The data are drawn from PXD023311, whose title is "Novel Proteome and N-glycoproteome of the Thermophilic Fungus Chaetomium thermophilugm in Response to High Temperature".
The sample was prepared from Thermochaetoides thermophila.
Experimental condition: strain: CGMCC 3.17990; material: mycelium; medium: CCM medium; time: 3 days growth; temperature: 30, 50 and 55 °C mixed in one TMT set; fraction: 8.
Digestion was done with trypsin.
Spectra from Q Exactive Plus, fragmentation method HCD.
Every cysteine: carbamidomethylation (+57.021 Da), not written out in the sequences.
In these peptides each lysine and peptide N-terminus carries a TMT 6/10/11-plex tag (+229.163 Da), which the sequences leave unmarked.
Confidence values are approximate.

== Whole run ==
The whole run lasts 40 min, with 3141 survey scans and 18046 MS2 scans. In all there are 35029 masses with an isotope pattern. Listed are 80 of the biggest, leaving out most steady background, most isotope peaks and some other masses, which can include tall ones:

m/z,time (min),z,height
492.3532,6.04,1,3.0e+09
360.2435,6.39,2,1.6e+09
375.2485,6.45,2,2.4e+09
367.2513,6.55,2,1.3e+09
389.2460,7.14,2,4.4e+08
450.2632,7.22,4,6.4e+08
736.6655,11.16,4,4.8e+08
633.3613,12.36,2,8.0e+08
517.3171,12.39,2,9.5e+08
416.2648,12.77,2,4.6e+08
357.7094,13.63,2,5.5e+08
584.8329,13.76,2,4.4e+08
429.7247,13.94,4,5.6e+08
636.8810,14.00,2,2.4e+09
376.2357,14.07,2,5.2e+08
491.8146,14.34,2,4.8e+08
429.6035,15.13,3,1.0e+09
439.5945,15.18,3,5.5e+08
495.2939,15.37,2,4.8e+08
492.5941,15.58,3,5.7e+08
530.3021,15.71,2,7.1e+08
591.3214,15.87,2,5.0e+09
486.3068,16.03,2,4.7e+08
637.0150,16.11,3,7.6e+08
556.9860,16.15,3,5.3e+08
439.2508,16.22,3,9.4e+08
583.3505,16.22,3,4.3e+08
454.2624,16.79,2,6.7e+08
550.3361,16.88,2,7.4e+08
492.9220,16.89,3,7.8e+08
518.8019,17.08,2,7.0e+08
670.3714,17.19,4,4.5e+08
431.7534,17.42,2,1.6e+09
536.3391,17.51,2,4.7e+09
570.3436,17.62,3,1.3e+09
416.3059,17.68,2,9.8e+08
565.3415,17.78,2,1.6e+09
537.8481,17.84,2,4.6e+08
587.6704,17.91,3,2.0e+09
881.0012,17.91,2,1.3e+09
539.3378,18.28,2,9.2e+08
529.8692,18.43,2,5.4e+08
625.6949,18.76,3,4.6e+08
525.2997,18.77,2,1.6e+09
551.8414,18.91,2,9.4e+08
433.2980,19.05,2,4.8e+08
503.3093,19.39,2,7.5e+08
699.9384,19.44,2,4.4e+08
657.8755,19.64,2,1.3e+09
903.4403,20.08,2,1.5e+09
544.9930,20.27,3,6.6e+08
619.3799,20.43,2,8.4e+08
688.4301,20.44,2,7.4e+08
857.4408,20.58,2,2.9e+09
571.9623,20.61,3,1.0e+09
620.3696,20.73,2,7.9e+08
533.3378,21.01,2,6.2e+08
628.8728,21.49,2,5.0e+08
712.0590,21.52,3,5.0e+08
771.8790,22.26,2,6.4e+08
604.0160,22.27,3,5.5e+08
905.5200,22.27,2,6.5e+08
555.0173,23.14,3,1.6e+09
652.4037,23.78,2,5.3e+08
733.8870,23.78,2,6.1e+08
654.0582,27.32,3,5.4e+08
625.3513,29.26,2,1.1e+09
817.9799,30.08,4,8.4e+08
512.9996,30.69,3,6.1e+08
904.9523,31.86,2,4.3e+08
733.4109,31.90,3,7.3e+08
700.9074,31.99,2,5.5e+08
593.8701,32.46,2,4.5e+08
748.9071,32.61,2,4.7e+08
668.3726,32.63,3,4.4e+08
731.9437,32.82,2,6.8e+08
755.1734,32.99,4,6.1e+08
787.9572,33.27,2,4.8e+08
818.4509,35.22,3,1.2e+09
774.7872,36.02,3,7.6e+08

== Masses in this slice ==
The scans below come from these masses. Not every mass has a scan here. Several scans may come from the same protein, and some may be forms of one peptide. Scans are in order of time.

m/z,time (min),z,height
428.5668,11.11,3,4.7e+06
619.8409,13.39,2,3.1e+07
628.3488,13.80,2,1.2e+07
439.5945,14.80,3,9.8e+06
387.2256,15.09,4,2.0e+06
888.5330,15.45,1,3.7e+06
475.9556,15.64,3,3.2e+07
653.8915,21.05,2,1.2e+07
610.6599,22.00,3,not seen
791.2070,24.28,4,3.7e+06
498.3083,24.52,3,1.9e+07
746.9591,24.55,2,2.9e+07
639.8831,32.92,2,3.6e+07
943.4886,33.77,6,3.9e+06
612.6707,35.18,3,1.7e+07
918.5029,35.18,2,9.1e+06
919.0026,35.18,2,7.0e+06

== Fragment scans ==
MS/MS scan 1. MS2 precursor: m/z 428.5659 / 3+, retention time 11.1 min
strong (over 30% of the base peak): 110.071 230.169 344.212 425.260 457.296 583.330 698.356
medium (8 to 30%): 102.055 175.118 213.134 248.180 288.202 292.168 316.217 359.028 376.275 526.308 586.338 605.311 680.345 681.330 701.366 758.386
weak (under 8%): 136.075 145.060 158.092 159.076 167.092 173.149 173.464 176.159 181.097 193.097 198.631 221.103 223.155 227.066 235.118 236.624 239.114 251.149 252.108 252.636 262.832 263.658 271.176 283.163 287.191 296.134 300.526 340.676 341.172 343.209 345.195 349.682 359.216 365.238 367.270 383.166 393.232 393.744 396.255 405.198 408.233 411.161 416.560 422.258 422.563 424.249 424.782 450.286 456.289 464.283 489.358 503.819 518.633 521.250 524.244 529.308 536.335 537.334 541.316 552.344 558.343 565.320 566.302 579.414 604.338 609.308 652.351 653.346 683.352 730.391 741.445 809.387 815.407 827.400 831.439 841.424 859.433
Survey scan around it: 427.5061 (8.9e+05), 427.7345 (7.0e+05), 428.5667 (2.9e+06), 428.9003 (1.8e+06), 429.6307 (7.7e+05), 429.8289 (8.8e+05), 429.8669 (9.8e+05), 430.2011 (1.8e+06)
Labelled peaks: y1 at 175.118; y2 at 288.202; y3 at 425.260; y3^2 at 213.134; y4 at 526.308; y4^2 at 263.658; y5 at 583.330; y5^2 at 292.168; y6 at 698.356; y6^2 at 349.682; y7 at 827.400; b1 at 344.212; b2 at 457.296; b3 at 586.338; b4 at 701.366; b5 at 758.386; b6 at 859.433; y1-NH3 at 158.092; y2-NH3 at 271.176; y3-NH3 at 408.233; y5-H2O at 565.320; y5-NH3 at 566.302; y5-H2O^2 at 283.163; y6-H2O at 680.345; y6-NH3 at 681.330; y6-H2O^2 at 340.676; y6-NH3^2 at 341.172; y7-H2O at 809.387; y7-H2O^2 at 405.198; b4-H2O at 683.352; b6-H2O at 841.424; a1 at 316.217; a3 at 558.343; a5 at 730.391; a6 at 831.439; precursor-H2O^3 at 422.563; internal GT at 159.076; internal TH-H2O at 221.103; internal HL-CO at 223.155; internal TH at 239.114; internal HL at 251.149; internal GTH at 296.134; internal N[Deamidated]GTH at 411.161; imm. E at 102.055; imm. H at 110.071; cleaved tag at 230.169
Shortlist:
1. NLEN[Deamidated]GTHLR, 0.99

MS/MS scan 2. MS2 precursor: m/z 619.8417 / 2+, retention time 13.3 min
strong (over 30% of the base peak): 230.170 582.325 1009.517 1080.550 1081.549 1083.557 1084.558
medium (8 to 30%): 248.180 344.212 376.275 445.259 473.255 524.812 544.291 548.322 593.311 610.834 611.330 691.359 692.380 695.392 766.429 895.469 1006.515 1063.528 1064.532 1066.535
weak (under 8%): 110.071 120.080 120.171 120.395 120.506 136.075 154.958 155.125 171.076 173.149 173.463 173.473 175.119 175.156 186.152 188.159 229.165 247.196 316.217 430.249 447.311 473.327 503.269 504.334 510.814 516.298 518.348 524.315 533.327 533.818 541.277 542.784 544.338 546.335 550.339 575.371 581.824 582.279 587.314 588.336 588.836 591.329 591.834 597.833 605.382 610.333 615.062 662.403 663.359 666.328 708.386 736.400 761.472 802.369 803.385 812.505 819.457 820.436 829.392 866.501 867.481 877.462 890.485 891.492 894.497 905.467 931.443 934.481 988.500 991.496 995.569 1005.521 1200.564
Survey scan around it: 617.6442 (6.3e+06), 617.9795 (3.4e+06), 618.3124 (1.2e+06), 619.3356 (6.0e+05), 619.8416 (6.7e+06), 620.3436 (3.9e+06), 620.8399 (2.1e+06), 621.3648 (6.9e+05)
Labelled peaks: y3 at 548.322; y4 at 695.392; y5 at 766.429; y6 at 895.469; b1 at 344.212; b2 at 473.255; b3 at 544.291; b4 at 691.359; b5^2 at 524.812; b6^2 at 582.325; y6-H2O at 877.462; a1 at 316.217; a2 at 445.259; a3 at 516.298; precursor-H2O^2 at 610.834; precursor-NH3^2 at 611.330; imm. F at 120.080; cleaved tag at 230.170
Shortlist:
1. NEAFKDG, 0.85
2. anything else, 0.15

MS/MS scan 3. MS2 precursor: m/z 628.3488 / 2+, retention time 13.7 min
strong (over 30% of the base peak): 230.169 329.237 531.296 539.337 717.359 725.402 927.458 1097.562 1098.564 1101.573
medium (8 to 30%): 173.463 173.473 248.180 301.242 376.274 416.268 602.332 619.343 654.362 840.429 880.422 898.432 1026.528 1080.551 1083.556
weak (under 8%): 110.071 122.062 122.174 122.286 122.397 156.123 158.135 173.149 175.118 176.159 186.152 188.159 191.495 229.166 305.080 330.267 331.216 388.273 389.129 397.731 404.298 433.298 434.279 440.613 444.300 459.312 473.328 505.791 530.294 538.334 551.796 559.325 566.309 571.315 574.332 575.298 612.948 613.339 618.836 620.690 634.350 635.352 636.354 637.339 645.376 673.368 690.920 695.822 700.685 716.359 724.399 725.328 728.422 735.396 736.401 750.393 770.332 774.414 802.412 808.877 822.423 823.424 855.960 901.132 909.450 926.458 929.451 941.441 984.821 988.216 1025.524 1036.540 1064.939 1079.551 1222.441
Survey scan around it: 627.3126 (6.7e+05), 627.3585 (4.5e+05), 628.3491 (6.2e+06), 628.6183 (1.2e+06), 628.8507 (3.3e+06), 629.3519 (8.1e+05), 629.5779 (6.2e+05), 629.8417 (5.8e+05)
Labelled peaks: y1 at 376.274; y2 at 539.337; y3 at 654.362; y4 at 725.402; y5 at 840.429; y6 at 927.458; b1 at 329.237; b2 at 416.268; b3 at 531.296; b4 at 602.332; b5 at 717.359; b6 at 880.422; y3-H2O at 636.354; y3-NH3 at 637.339; y5-H2O at 822.423; y6-H2O at 909.450; a1 at 301.242; a2 at 388.273; precursor-H2O^2 at 619.343; internal SDAD at 389.129; cleaved tag at 230.169
Shortlist:
1. VSDADYK, 0.99

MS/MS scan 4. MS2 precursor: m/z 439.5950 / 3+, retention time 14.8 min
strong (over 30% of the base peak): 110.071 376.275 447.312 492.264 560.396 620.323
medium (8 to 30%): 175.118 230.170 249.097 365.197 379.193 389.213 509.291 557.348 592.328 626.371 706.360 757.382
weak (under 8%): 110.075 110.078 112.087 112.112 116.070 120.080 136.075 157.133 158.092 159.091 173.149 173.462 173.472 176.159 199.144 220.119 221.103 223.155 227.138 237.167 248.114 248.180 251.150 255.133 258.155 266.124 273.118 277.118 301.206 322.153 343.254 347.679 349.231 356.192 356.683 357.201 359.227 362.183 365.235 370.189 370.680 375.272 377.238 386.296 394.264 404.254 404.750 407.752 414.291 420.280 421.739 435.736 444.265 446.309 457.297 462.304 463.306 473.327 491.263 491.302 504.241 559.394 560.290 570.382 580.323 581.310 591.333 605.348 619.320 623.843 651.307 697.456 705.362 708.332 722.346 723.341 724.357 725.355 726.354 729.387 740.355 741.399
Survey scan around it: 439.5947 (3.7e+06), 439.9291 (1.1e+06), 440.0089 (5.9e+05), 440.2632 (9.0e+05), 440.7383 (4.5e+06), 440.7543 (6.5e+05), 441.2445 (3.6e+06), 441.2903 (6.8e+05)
Labelled peaks: y1 at 376.275; y2 at 447.312; y3 at 560.396; y4 at 697.456; y4^2 at 349.231; b1 at 377.238; b2 at 492.264; b3 at 620.323; b4 at 757.382; b4^2 at 379.193; b5^2 at 435.736; y5-NH3^2 at 404.750; b4-NH3 at 740.355; b4-H2O^2 at 370.189; b4-NH3^2 at 370.680; a3 at 592.328; a4 at 729.387; internal HL-CO at 223.155; internal HL at 251.150; internal QH at 266.124; imm. H at 110.071; imm. F at 120.080; cleaved tag at 230.170
Shortlist:
1. FDQHLAK, 0.99

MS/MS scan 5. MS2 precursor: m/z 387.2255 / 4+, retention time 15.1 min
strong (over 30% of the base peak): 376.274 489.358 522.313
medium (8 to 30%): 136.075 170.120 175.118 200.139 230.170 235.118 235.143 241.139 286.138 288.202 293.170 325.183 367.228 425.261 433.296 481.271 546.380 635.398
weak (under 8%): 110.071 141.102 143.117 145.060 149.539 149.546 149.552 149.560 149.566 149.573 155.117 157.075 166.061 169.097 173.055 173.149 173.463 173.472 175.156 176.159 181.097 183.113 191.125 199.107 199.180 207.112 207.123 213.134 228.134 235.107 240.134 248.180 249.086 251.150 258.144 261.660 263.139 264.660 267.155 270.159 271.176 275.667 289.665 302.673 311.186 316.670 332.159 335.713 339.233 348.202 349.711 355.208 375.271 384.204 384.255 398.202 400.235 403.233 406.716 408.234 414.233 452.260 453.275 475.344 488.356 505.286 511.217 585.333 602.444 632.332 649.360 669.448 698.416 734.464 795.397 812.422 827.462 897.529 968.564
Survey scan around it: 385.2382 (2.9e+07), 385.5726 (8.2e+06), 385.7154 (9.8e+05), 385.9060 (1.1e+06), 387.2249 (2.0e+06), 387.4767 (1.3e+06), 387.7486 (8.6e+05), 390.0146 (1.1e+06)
Labelled peaks: y1 at 175.118; y2 at 288.202; y3 at 425.261; y3^2 at 213.134; y4 at 522.313; y4^2 at 261.660; y5 at 635.398; y6 at 734.464; y7 at 897.529; y8 at 968.564; b1 at 367.228; b2 at 481.271; b2^2 at 241.139; b3^2 at 289.665; b4 at 649.360; b4^2 at 325.183; b5 at 812.422; b5^2 at 406.716; y2-NH3 at 271.176; y3-NH3 at 408.234; y4-NH3 at 505.286; b4-NH3 at 632.332; b4-NH3^2 at 316.670; b5-NH3 at 795.397; b5-NH3^2 at 398.202; a1 at 339.233; a2 at 453.275; internal PAY at 332.159; internal IPH at 348.202; imm. H at 110.071; imm. Y at 136.075; cleaved tag at 230.170
Shortlist:
1. HNPAYVIPHLR, 0.99

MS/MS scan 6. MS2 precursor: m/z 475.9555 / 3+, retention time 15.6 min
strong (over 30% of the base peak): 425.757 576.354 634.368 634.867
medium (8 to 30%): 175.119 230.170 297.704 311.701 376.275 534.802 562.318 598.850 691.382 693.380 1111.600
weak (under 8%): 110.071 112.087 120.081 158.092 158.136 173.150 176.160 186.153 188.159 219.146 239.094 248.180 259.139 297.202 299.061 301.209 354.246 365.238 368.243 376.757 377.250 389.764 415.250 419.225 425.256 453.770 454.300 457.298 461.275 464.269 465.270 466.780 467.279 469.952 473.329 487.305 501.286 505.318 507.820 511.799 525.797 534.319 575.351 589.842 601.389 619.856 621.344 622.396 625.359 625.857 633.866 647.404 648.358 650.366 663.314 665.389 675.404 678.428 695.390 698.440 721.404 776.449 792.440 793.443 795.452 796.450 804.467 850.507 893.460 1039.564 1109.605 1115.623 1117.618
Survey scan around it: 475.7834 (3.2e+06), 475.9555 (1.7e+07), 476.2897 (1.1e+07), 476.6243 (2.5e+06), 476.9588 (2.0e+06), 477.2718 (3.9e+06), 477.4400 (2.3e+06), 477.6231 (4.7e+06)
Labelled peaks: no assignments
Shortlist: not identified

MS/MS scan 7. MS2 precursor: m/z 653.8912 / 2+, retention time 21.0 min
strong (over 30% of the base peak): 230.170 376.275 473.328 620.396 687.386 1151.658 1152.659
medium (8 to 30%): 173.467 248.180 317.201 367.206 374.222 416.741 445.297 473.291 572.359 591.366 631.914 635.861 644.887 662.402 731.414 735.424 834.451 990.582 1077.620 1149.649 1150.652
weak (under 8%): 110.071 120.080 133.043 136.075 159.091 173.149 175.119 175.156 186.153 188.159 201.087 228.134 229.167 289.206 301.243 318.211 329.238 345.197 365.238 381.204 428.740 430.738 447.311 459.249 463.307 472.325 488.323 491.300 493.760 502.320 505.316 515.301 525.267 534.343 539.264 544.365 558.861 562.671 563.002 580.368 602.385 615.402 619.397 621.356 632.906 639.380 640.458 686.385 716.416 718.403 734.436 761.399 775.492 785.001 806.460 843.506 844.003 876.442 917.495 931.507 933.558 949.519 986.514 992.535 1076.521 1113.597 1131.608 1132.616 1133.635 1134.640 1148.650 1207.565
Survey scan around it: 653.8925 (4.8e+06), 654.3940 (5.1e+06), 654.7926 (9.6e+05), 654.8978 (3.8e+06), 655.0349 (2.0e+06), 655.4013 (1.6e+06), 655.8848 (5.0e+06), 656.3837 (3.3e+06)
Labelled peaks: y1 at 376.275; y2 at 473.328; y3 at 620.396; y4 at 735.424; y6 at 933.558; y7 at 990.582; b1 at 317.201; b2 at 374.222; b3 at 473.291; b4 at 572.359; b5 at 687.386; b6 at 834.451; b7 at 931.507; y3-H2O at 602.385; y4-NH3 at 718.403; a1 at 289.206; a3 at 445.297; a4 at 544.365; a6 at 806.460; precursor-H2O^2 at 644.887; imm. F at 120.080; cleaved tag at 230.170
Shortlist:
1. SGVVDFPK, 0.99

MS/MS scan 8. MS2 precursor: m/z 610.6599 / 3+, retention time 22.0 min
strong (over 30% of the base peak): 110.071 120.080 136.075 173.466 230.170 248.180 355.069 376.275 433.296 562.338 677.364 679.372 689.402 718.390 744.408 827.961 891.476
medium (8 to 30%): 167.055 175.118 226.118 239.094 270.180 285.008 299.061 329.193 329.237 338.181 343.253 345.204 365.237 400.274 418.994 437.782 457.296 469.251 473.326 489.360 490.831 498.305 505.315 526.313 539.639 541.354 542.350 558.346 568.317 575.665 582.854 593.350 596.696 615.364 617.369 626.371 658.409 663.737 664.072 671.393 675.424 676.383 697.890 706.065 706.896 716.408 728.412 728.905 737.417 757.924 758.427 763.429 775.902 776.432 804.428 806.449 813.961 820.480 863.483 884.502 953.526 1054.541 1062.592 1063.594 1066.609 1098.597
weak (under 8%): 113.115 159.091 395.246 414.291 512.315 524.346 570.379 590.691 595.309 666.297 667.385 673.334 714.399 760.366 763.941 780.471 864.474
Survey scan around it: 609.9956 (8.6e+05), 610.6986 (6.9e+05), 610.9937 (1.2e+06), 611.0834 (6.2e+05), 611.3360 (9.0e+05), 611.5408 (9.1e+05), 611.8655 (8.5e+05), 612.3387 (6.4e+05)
Labelled peaks: y1 at 376.275; y2 at 505.315; y3 at 562.338; y4 at 677.364; y5 at 776.432; b3 at 457.296; b4 at 558.346; b5 at 615.364; b6 at 744.408; b7 at 891.476; b8 at 1054.541; y5-H2O at 758.427; a6 at 716.408; a7 at 863.483; imm. F at 120.080; imm. Y at 136.075; cleaved tag at 230.170
Shortlist:
1. GAVTGEFYVN[Deamidated]GEK, 0.90

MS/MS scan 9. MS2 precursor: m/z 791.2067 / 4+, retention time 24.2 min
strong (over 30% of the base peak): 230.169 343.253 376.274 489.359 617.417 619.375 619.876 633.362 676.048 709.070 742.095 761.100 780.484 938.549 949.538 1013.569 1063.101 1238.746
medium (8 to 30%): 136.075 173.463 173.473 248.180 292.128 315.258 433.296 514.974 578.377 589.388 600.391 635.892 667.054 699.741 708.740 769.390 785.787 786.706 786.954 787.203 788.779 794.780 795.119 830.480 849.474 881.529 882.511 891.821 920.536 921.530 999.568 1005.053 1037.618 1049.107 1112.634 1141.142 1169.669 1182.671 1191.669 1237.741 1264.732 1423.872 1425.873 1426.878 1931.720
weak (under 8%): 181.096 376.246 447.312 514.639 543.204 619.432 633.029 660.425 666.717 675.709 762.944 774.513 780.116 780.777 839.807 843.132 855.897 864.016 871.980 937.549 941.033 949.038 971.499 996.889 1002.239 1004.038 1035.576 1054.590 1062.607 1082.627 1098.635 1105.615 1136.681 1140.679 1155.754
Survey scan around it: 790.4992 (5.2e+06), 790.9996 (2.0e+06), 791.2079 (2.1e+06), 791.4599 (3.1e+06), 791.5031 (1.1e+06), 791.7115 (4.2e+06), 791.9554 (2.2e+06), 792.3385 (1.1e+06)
Labelled peaks: y1 at 376.274; y2 at 489.359; y3 at 617.417; y4 at 780.484; y5 at 881.529; y6 at 938.549; y7 at 1037.618; y8 at 1136.681; y9 at 1264.732; y16^2 at 1004.038; b1 at 343.253; b7 at 1155.754; b7^2 at 578.377; b8^2 at 635.892; b9 at 1426.878; b10^3 at 514.639; b14^2 at 949.538; b14^3 at 633.362; b15^2 at 1013.569; b15^3 at 676.048; b16^2 at 1063.101; b16^3 at 709.070; b17^2 at 1112.634; b17^3 at 742.095; b18^2 at 1141.142; b18^3 at 761.100; b19^2 at 1191.669; b19^3 at 794.780; b21^3 at 891.821; y3-NH3 at 600.391; y6-H2O at 920.536; b10-NH3^2 at 762.944; b14-NH3^2 at 941.033; b15-NH3^2 at 1005.053; b16-NH3^2 at 1054.590; b19-H2O^2 at 1182.671; a1 at 315.258; precursor-H2O^4 at 786.706; precursor-NH3^4 at 786.954; internal YQ at 292.128; imm. Y at 136.075; cleaved tag at 230.169; b10^3 isotope at 514.974; precursor-NH3^4 isotope at 787.203; b19^3 isotope at 795.119
Shortlist:
1. LGVAIKDDRDIAGDQVVGTYQIK, 0.99

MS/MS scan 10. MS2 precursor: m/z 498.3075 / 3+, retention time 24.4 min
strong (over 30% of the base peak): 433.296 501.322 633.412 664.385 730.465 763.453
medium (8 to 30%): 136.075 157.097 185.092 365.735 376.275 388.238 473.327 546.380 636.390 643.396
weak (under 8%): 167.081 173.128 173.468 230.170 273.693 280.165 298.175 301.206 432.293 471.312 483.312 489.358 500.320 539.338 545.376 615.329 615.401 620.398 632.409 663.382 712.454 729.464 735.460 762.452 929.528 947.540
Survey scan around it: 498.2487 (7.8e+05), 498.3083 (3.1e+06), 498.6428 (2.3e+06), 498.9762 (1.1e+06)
Labelled peaks: y1 at 376.275; y2 at 433.296; y3 at 546.380; y3^2 at 273.693; y4 at 633.412; y5 at 730.465; y5^2 at 365.735; b1 at 301.206; b2 at 388.238; b3 at 501.322; b4 at 664.385; b5 at 763.453; b7 at 947.540; y4-H2O at 615.401; y5-H2O at 712.454; b3-H2O at 483.312; b7-H2O at 929.528; a3 at 473.327; a4 at 636.390; a5 at 735.460; internal PS-CO at 157.097; internal PS-H2O at 167.081; internal PS at 185.092; internal PSI-H2O at 280.165; internal PSI at 298.175; imm. Y at 136.075; cleaved tag at 230.170
Shortlist:
1. ASIYVPSIGK, 0.99

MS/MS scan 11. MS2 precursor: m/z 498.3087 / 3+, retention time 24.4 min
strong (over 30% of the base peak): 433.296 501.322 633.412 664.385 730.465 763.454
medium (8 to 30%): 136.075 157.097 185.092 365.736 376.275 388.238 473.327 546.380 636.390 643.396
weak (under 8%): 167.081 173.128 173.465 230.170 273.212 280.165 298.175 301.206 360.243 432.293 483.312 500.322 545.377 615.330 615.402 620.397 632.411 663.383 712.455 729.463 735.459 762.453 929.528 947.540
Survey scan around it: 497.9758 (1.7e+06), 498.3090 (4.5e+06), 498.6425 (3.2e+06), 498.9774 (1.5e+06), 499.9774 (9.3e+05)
Same precursor as scan 10 and at about the same time. The peaks in common include scan 10's b5, b7, y1, y2, y3, y4, y5 and y5^2.
Labelled peaks: y1 at 376.275; y2 at 433.296; y3 at 546.380; y4 at 633.412; y5 at 730.465; y5^2 at 365.736; b1 at 301.206; b2 at 388.238; b3 at 501.322; b4 at 664.385; b5 at 763.454; b7 at 947.540; y4-H2O at 615.402; y5-H2O at 712.455; b3-H2O at 483.312; b7-H2O at 929.528; a1 at 273.212; a2 at 360.243; a3 at 473.327; a4 at 636.390; a5 at 735.459; internal PS-CO at 157.097; internal PS-H2O at 167.081; internal PS at 185.092; internal PSI-H2O at 280.165; internal PSI at 298.175; imm. Y at 136.075; cleaved tag at 230.170
Shortlist:
1. ASIYVPSIGK, 0.99

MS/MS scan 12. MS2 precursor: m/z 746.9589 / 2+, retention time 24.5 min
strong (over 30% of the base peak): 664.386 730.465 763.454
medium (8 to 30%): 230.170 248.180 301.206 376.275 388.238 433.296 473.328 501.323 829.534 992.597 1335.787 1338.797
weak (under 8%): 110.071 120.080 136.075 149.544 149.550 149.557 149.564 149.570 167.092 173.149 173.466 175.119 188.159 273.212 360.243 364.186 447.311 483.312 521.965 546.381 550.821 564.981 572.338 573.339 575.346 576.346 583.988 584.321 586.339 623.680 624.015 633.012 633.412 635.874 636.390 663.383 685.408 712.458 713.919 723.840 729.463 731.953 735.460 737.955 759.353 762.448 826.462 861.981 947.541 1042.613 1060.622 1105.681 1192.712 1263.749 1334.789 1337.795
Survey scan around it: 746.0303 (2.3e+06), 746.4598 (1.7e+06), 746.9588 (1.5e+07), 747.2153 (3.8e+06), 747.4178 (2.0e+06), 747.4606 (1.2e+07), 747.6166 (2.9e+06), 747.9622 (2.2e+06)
Same neutral mass as scan 11, in a different charge state and at about the same time. Shared peaks include that scan's b4, b5, b7, y1, y2, y3, y4 and y5.
Labelled peaks: y1 at 376.275; y2 at 433.296; y3 at 546.381; y4 at 633.412; y5 at 730.465; y6 at 829.534; y7 at 992.597; y8 at 1105.681; y9 at 1192.712; b1 at 301.206; b2 at 388.238; b3 at 501.323; b4 at 664.386; b5 at 763.454; b7 at 947.541; b8 at 1060.622; y5-H2O at 712.458; b3-H2O at 483.312; b8-H2O at 1042.613; a1 at 273.212; a2 at 360.243; a3 at 473.328; a4 at 636.390; a5 at 735.460; precursor-H2O^2 at 737.955; internal SIY at 364.186; imm. Y at 136.075; cleaved tag at 230.170
Shortlist:
1. ASIYVPSIGK, 0.99

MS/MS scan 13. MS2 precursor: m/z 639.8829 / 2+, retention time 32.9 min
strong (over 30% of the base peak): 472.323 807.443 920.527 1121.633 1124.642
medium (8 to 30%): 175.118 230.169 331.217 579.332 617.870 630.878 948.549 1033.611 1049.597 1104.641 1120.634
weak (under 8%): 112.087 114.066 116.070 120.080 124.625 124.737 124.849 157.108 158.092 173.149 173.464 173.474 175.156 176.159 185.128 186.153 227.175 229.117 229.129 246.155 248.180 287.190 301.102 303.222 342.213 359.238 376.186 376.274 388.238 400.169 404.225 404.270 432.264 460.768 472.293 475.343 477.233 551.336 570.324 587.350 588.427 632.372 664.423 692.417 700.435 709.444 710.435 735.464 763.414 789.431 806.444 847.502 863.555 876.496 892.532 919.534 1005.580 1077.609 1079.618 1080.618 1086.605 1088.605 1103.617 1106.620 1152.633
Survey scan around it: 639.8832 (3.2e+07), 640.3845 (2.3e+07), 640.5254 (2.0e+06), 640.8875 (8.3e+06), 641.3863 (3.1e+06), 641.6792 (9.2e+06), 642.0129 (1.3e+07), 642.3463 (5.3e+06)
Labelled peaks: y1 at 175.118; y2 at 246.155; y3 at 359.238; y4 at 472.323; y5 at 587.350; y6 at 700.435; y7 at 847.502; y8 at 948.549; b1 at 331.217; b2 at 432.264; b3 at 579.332; b4 at 692.417; b5 at 807.443; b6 at 920.527; b7 at 1033.611; b8 at 1104.641; y1-H2O at 157.108; y1-NH3 at 158.092; y2-NH3 at 229.129; y3-NH3 at 342.213; y5-NH3 at 570.324; b5-H2O at 789.431; a1 at 303.222; a2 at 404.270; a3 at 551.336; a4 at 664.423; a6 at 892.532; precursor-H2O^2 at 630.878; internal LA at 185.128; internal IL at 227.175; internal LD at 229.117; internal FLD at 376.186; internal TFLD at 477.233; imm. R-NH3 at 112.087; imm. F at 120.080; cleaved tag at 230.169
Shortlist:
1. TTFLDILAR, 0.99

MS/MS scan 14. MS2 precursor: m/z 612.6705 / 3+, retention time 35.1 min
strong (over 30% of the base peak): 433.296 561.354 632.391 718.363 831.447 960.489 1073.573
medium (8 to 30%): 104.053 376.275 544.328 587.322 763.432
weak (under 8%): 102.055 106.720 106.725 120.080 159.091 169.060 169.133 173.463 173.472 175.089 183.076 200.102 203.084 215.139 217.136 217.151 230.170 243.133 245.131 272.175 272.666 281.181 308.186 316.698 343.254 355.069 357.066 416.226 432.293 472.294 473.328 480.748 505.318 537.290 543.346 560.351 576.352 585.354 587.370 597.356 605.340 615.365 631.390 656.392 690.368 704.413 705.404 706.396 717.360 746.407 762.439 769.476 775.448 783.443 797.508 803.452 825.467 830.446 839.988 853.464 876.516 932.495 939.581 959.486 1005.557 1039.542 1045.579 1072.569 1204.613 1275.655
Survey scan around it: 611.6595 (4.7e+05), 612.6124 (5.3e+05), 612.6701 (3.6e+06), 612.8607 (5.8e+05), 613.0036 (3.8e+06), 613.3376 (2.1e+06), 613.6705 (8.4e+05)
Labelled peaks: y1 at 376.275; y2 at 433.296; y2^2 at 217.151; y3 at 561.354; y3^2 at 281.181; y4 at 632.391; y4^2 at 316.698; y5 at 763.432; y6 at 876.516; y7 at 1005.557; b1 at 343.254; b2 at 472.294; b3 at 587.322; b4 at 718.363; b5 at 831.447; b6 at 960.489; b7 at 1073.573; b8 at 1204.613; b9 at 1275.655; y3-H2O at 543.346; y3-NH3 at 544.328; y3-NH3^2 at 272.666; y4-NH3 at 615.365; y4-NH3^2 at 308.186; y5-NH3 at 746.407; a4 at 690.368; a5 at 803.452; a6 at 932.495; a7 at 1045.579; internal MA-CO at 175.089; internal AQ at 200.102; internal MA at 203.084; internal LE-CO at 215.139; internal ML-CO at 217.136; internal LE at 243.133; internal ML at 245.131; imm. E at 102.055; imm. M at 104.053; cleaved tag at 230.170
Shortlist:
1. LEDMLELMAQGK, 0.99

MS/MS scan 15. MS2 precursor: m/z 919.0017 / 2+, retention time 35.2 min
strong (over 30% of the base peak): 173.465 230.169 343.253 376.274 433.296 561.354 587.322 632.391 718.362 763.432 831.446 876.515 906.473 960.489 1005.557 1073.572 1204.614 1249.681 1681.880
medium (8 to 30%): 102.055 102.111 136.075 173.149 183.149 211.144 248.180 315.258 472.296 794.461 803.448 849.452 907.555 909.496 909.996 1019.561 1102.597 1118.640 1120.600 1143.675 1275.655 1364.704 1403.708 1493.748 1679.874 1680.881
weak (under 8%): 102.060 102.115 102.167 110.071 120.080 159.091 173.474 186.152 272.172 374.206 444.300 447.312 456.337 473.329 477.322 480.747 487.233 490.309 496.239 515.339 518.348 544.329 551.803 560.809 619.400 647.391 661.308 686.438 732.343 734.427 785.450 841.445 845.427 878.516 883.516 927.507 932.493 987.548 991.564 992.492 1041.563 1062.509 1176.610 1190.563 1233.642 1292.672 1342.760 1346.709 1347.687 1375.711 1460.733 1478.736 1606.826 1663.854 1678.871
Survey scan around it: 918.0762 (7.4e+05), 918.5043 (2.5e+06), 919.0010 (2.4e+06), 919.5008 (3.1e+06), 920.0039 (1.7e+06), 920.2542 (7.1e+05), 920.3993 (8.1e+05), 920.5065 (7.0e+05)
Labelled peaks: y1 at 376.274; y2 at 433.296; y3 at 561.354; y4 at 632.391; y5 at 763.432; y6 at 876.515; y7 at 1005.557; y8 at 1118.640; y9 at 1249.681; y10 at 1364.704; y11 at 1493.748; b1 at 343.253; b2 at 472.296; b3 at 587.322; b4 at 718.362; b5 at 831.446; b6 at 960.489; b7 at 1073.572; b8 at 1204.614; b9 at 1275.655; b10 at 1403.708; b11 at 1460.733; y3-NH3 at 544.329; y7-H2O at 987.548; y10-H2O at 1346.709; y10-NH3 at 1347.687; a1 at 315.258; a2 at 444.300; a5 at 803.448; a6 at 932.493; a8 at 1176.610; a10 at 1375.711; precursor-H2O^2 at 909.496; precursor-NH3^2 at 909.996; imm. E at 102.055; cleaved tag at 230.169
Shortlist:
1. LEDMLELMAQGK selected as M+1, 0.99

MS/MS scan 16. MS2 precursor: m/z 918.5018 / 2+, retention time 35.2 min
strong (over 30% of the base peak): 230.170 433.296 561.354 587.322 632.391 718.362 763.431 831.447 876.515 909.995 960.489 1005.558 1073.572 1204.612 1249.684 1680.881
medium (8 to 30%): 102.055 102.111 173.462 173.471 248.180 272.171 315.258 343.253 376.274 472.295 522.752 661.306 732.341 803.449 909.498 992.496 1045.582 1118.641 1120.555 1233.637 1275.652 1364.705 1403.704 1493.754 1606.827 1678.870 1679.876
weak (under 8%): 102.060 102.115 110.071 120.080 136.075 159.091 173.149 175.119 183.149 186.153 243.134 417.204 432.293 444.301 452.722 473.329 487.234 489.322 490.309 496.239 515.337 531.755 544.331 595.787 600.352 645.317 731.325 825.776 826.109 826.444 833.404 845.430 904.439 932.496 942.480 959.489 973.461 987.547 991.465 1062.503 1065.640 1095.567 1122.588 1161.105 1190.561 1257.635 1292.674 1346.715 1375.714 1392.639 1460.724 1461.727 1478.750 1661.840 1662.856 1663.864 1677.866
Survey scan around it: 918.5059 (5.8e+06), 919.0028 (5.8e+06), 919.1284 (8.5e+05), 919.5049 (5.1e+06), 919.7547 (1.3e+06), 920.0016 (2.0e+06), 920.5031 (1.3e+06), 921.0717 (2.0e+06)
The same neutral mass as scan 14, at another charge and at about the same time. Shared peaks include that scan's b9, y1, y2, y3, y4, y5, y6 and y7.
Labelled peaks: y1 at 376.274; y2 at 433.296; y3 at 561.354; y4 at 632.391; y5 at 763.431; y6 at 876.515; y7 at 1005.558; y8 at 1118.641; y9 at 1249.684; y10 at 1364.705; y11 at 1493.754; b1 at 343.253; b2 at 472.295; b3 at 587.322; b4 at 718.362; b5 at 831.447; b6 at 960.489; b7 at 1073.572; b8 at 1204.612; b9 at 1275.652; b10 at 1403.704; b11 at 1460.724; y3-NH3 at 544.331; y7-H2O at 987.547; b6-H2O at 942.480; b9-H2O at 1257.635; a1 at 315.258; a2 at 444.301; a5 at 803.449; a6 at 932.496; a7 at 1045.582; a10 at 1375.714; precursor-H2O^2 at 909.498; precursor-NH3^2 at 909.995; internal LE at 243.134; imm. E at 102.055; cleaved tag at 230.170; b11 isotope at 1461.727
Shortlist:
1. LEDMLELMAQGK, 0.99

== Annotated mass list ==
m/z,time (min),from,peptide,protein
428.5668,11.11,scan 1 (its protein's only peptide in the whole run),NLEN[Deamidated]GTHLR,DNA replication licensing factor MCM3 (G0S643) (rests on one peptide)
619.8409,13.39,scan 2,NEAFKDG,Methylenetetrahydrofolate dehydrogenase [NAD(+)] (G0S093)
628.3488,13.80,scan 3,VSDADYK,Uncharacterized protein (G0SBX3)
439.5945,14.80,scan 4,FDQHLAK,Serine/threonine-protein kinase TOR (G0S9M0)
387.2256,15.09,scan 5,HNPAYVIPHLR,Serine/threonine-protein kinase TOR (G0S9M0)
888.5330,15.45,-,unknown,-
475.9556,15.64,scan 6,unknown,-
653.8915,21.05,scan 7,SGVVDFPK,Putative lipid-binding protein (G0SC68)
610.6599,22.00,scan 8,GAVTGEFYVN[Deamidated]GEK,Uncharacterized protein (G0SBX3)
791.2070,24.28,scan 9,LGVAIKDDRDIAGDQVVGTYQIK,Putative lipid-binding protein (G0SC68)
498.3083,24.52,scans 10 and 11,ASIYVPSIGK,Methylenetetrahydrofolate dehydrogenase [NAD(+)] (G0S093)
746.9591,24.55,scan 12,ASIYVPSIGK,Methylenetetrahydrofolate dehydrogenase [NAD(+)] (G0S093)
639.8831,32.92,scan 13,TTFLDILAR,Uncharacterized protein (G0SBX3)
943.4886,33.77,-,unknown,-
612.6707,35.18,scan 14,LEDMLELMAQGK,Putative lipid-binding protein (G0SC68)
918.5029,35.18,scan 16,LEDMLELMAQGK,Putative lipid-binding protein (G0SC68)
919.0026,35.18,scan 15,LEDMLELMAQGK selected as M+1,Putative lipid-binding protein (G0SC68)

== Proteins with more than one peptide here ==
- Scans 2, 10, 11 and 12: 2 peptides of Methylenetetrahydrofolate dehydrogenase [NAD(+)] (CTHT_0009210, G0S093, Chaetomium thermophilum). These scans cover residues 296-305 and 337-343 of its 343 residues.
- Scans 3, 8 and 13: 3 peptides of Uncharacterized protein (CTHT_0055120, G0SBX3, Chaetomium thermophilum). These scans cover residues 408-416 and 421-440 of its 1077 residues.
- Scans 4 and 5: 2 peptides of Serine/threonine-protein kinase TOR (CTHT_0046380, G0S9M0, Chaetomium thermophilum). These scans cover residues 572-578 and 610-620 of its 2440 residues.
- Scans 7, 9, 14, 15 and 16: 3 peptides of Putative lipid-binding protein (CTHT_0056130, G0SC68, Chaetomium thermophilum). These scans cover residues 90-97 and 649-683 of its 1993 residues.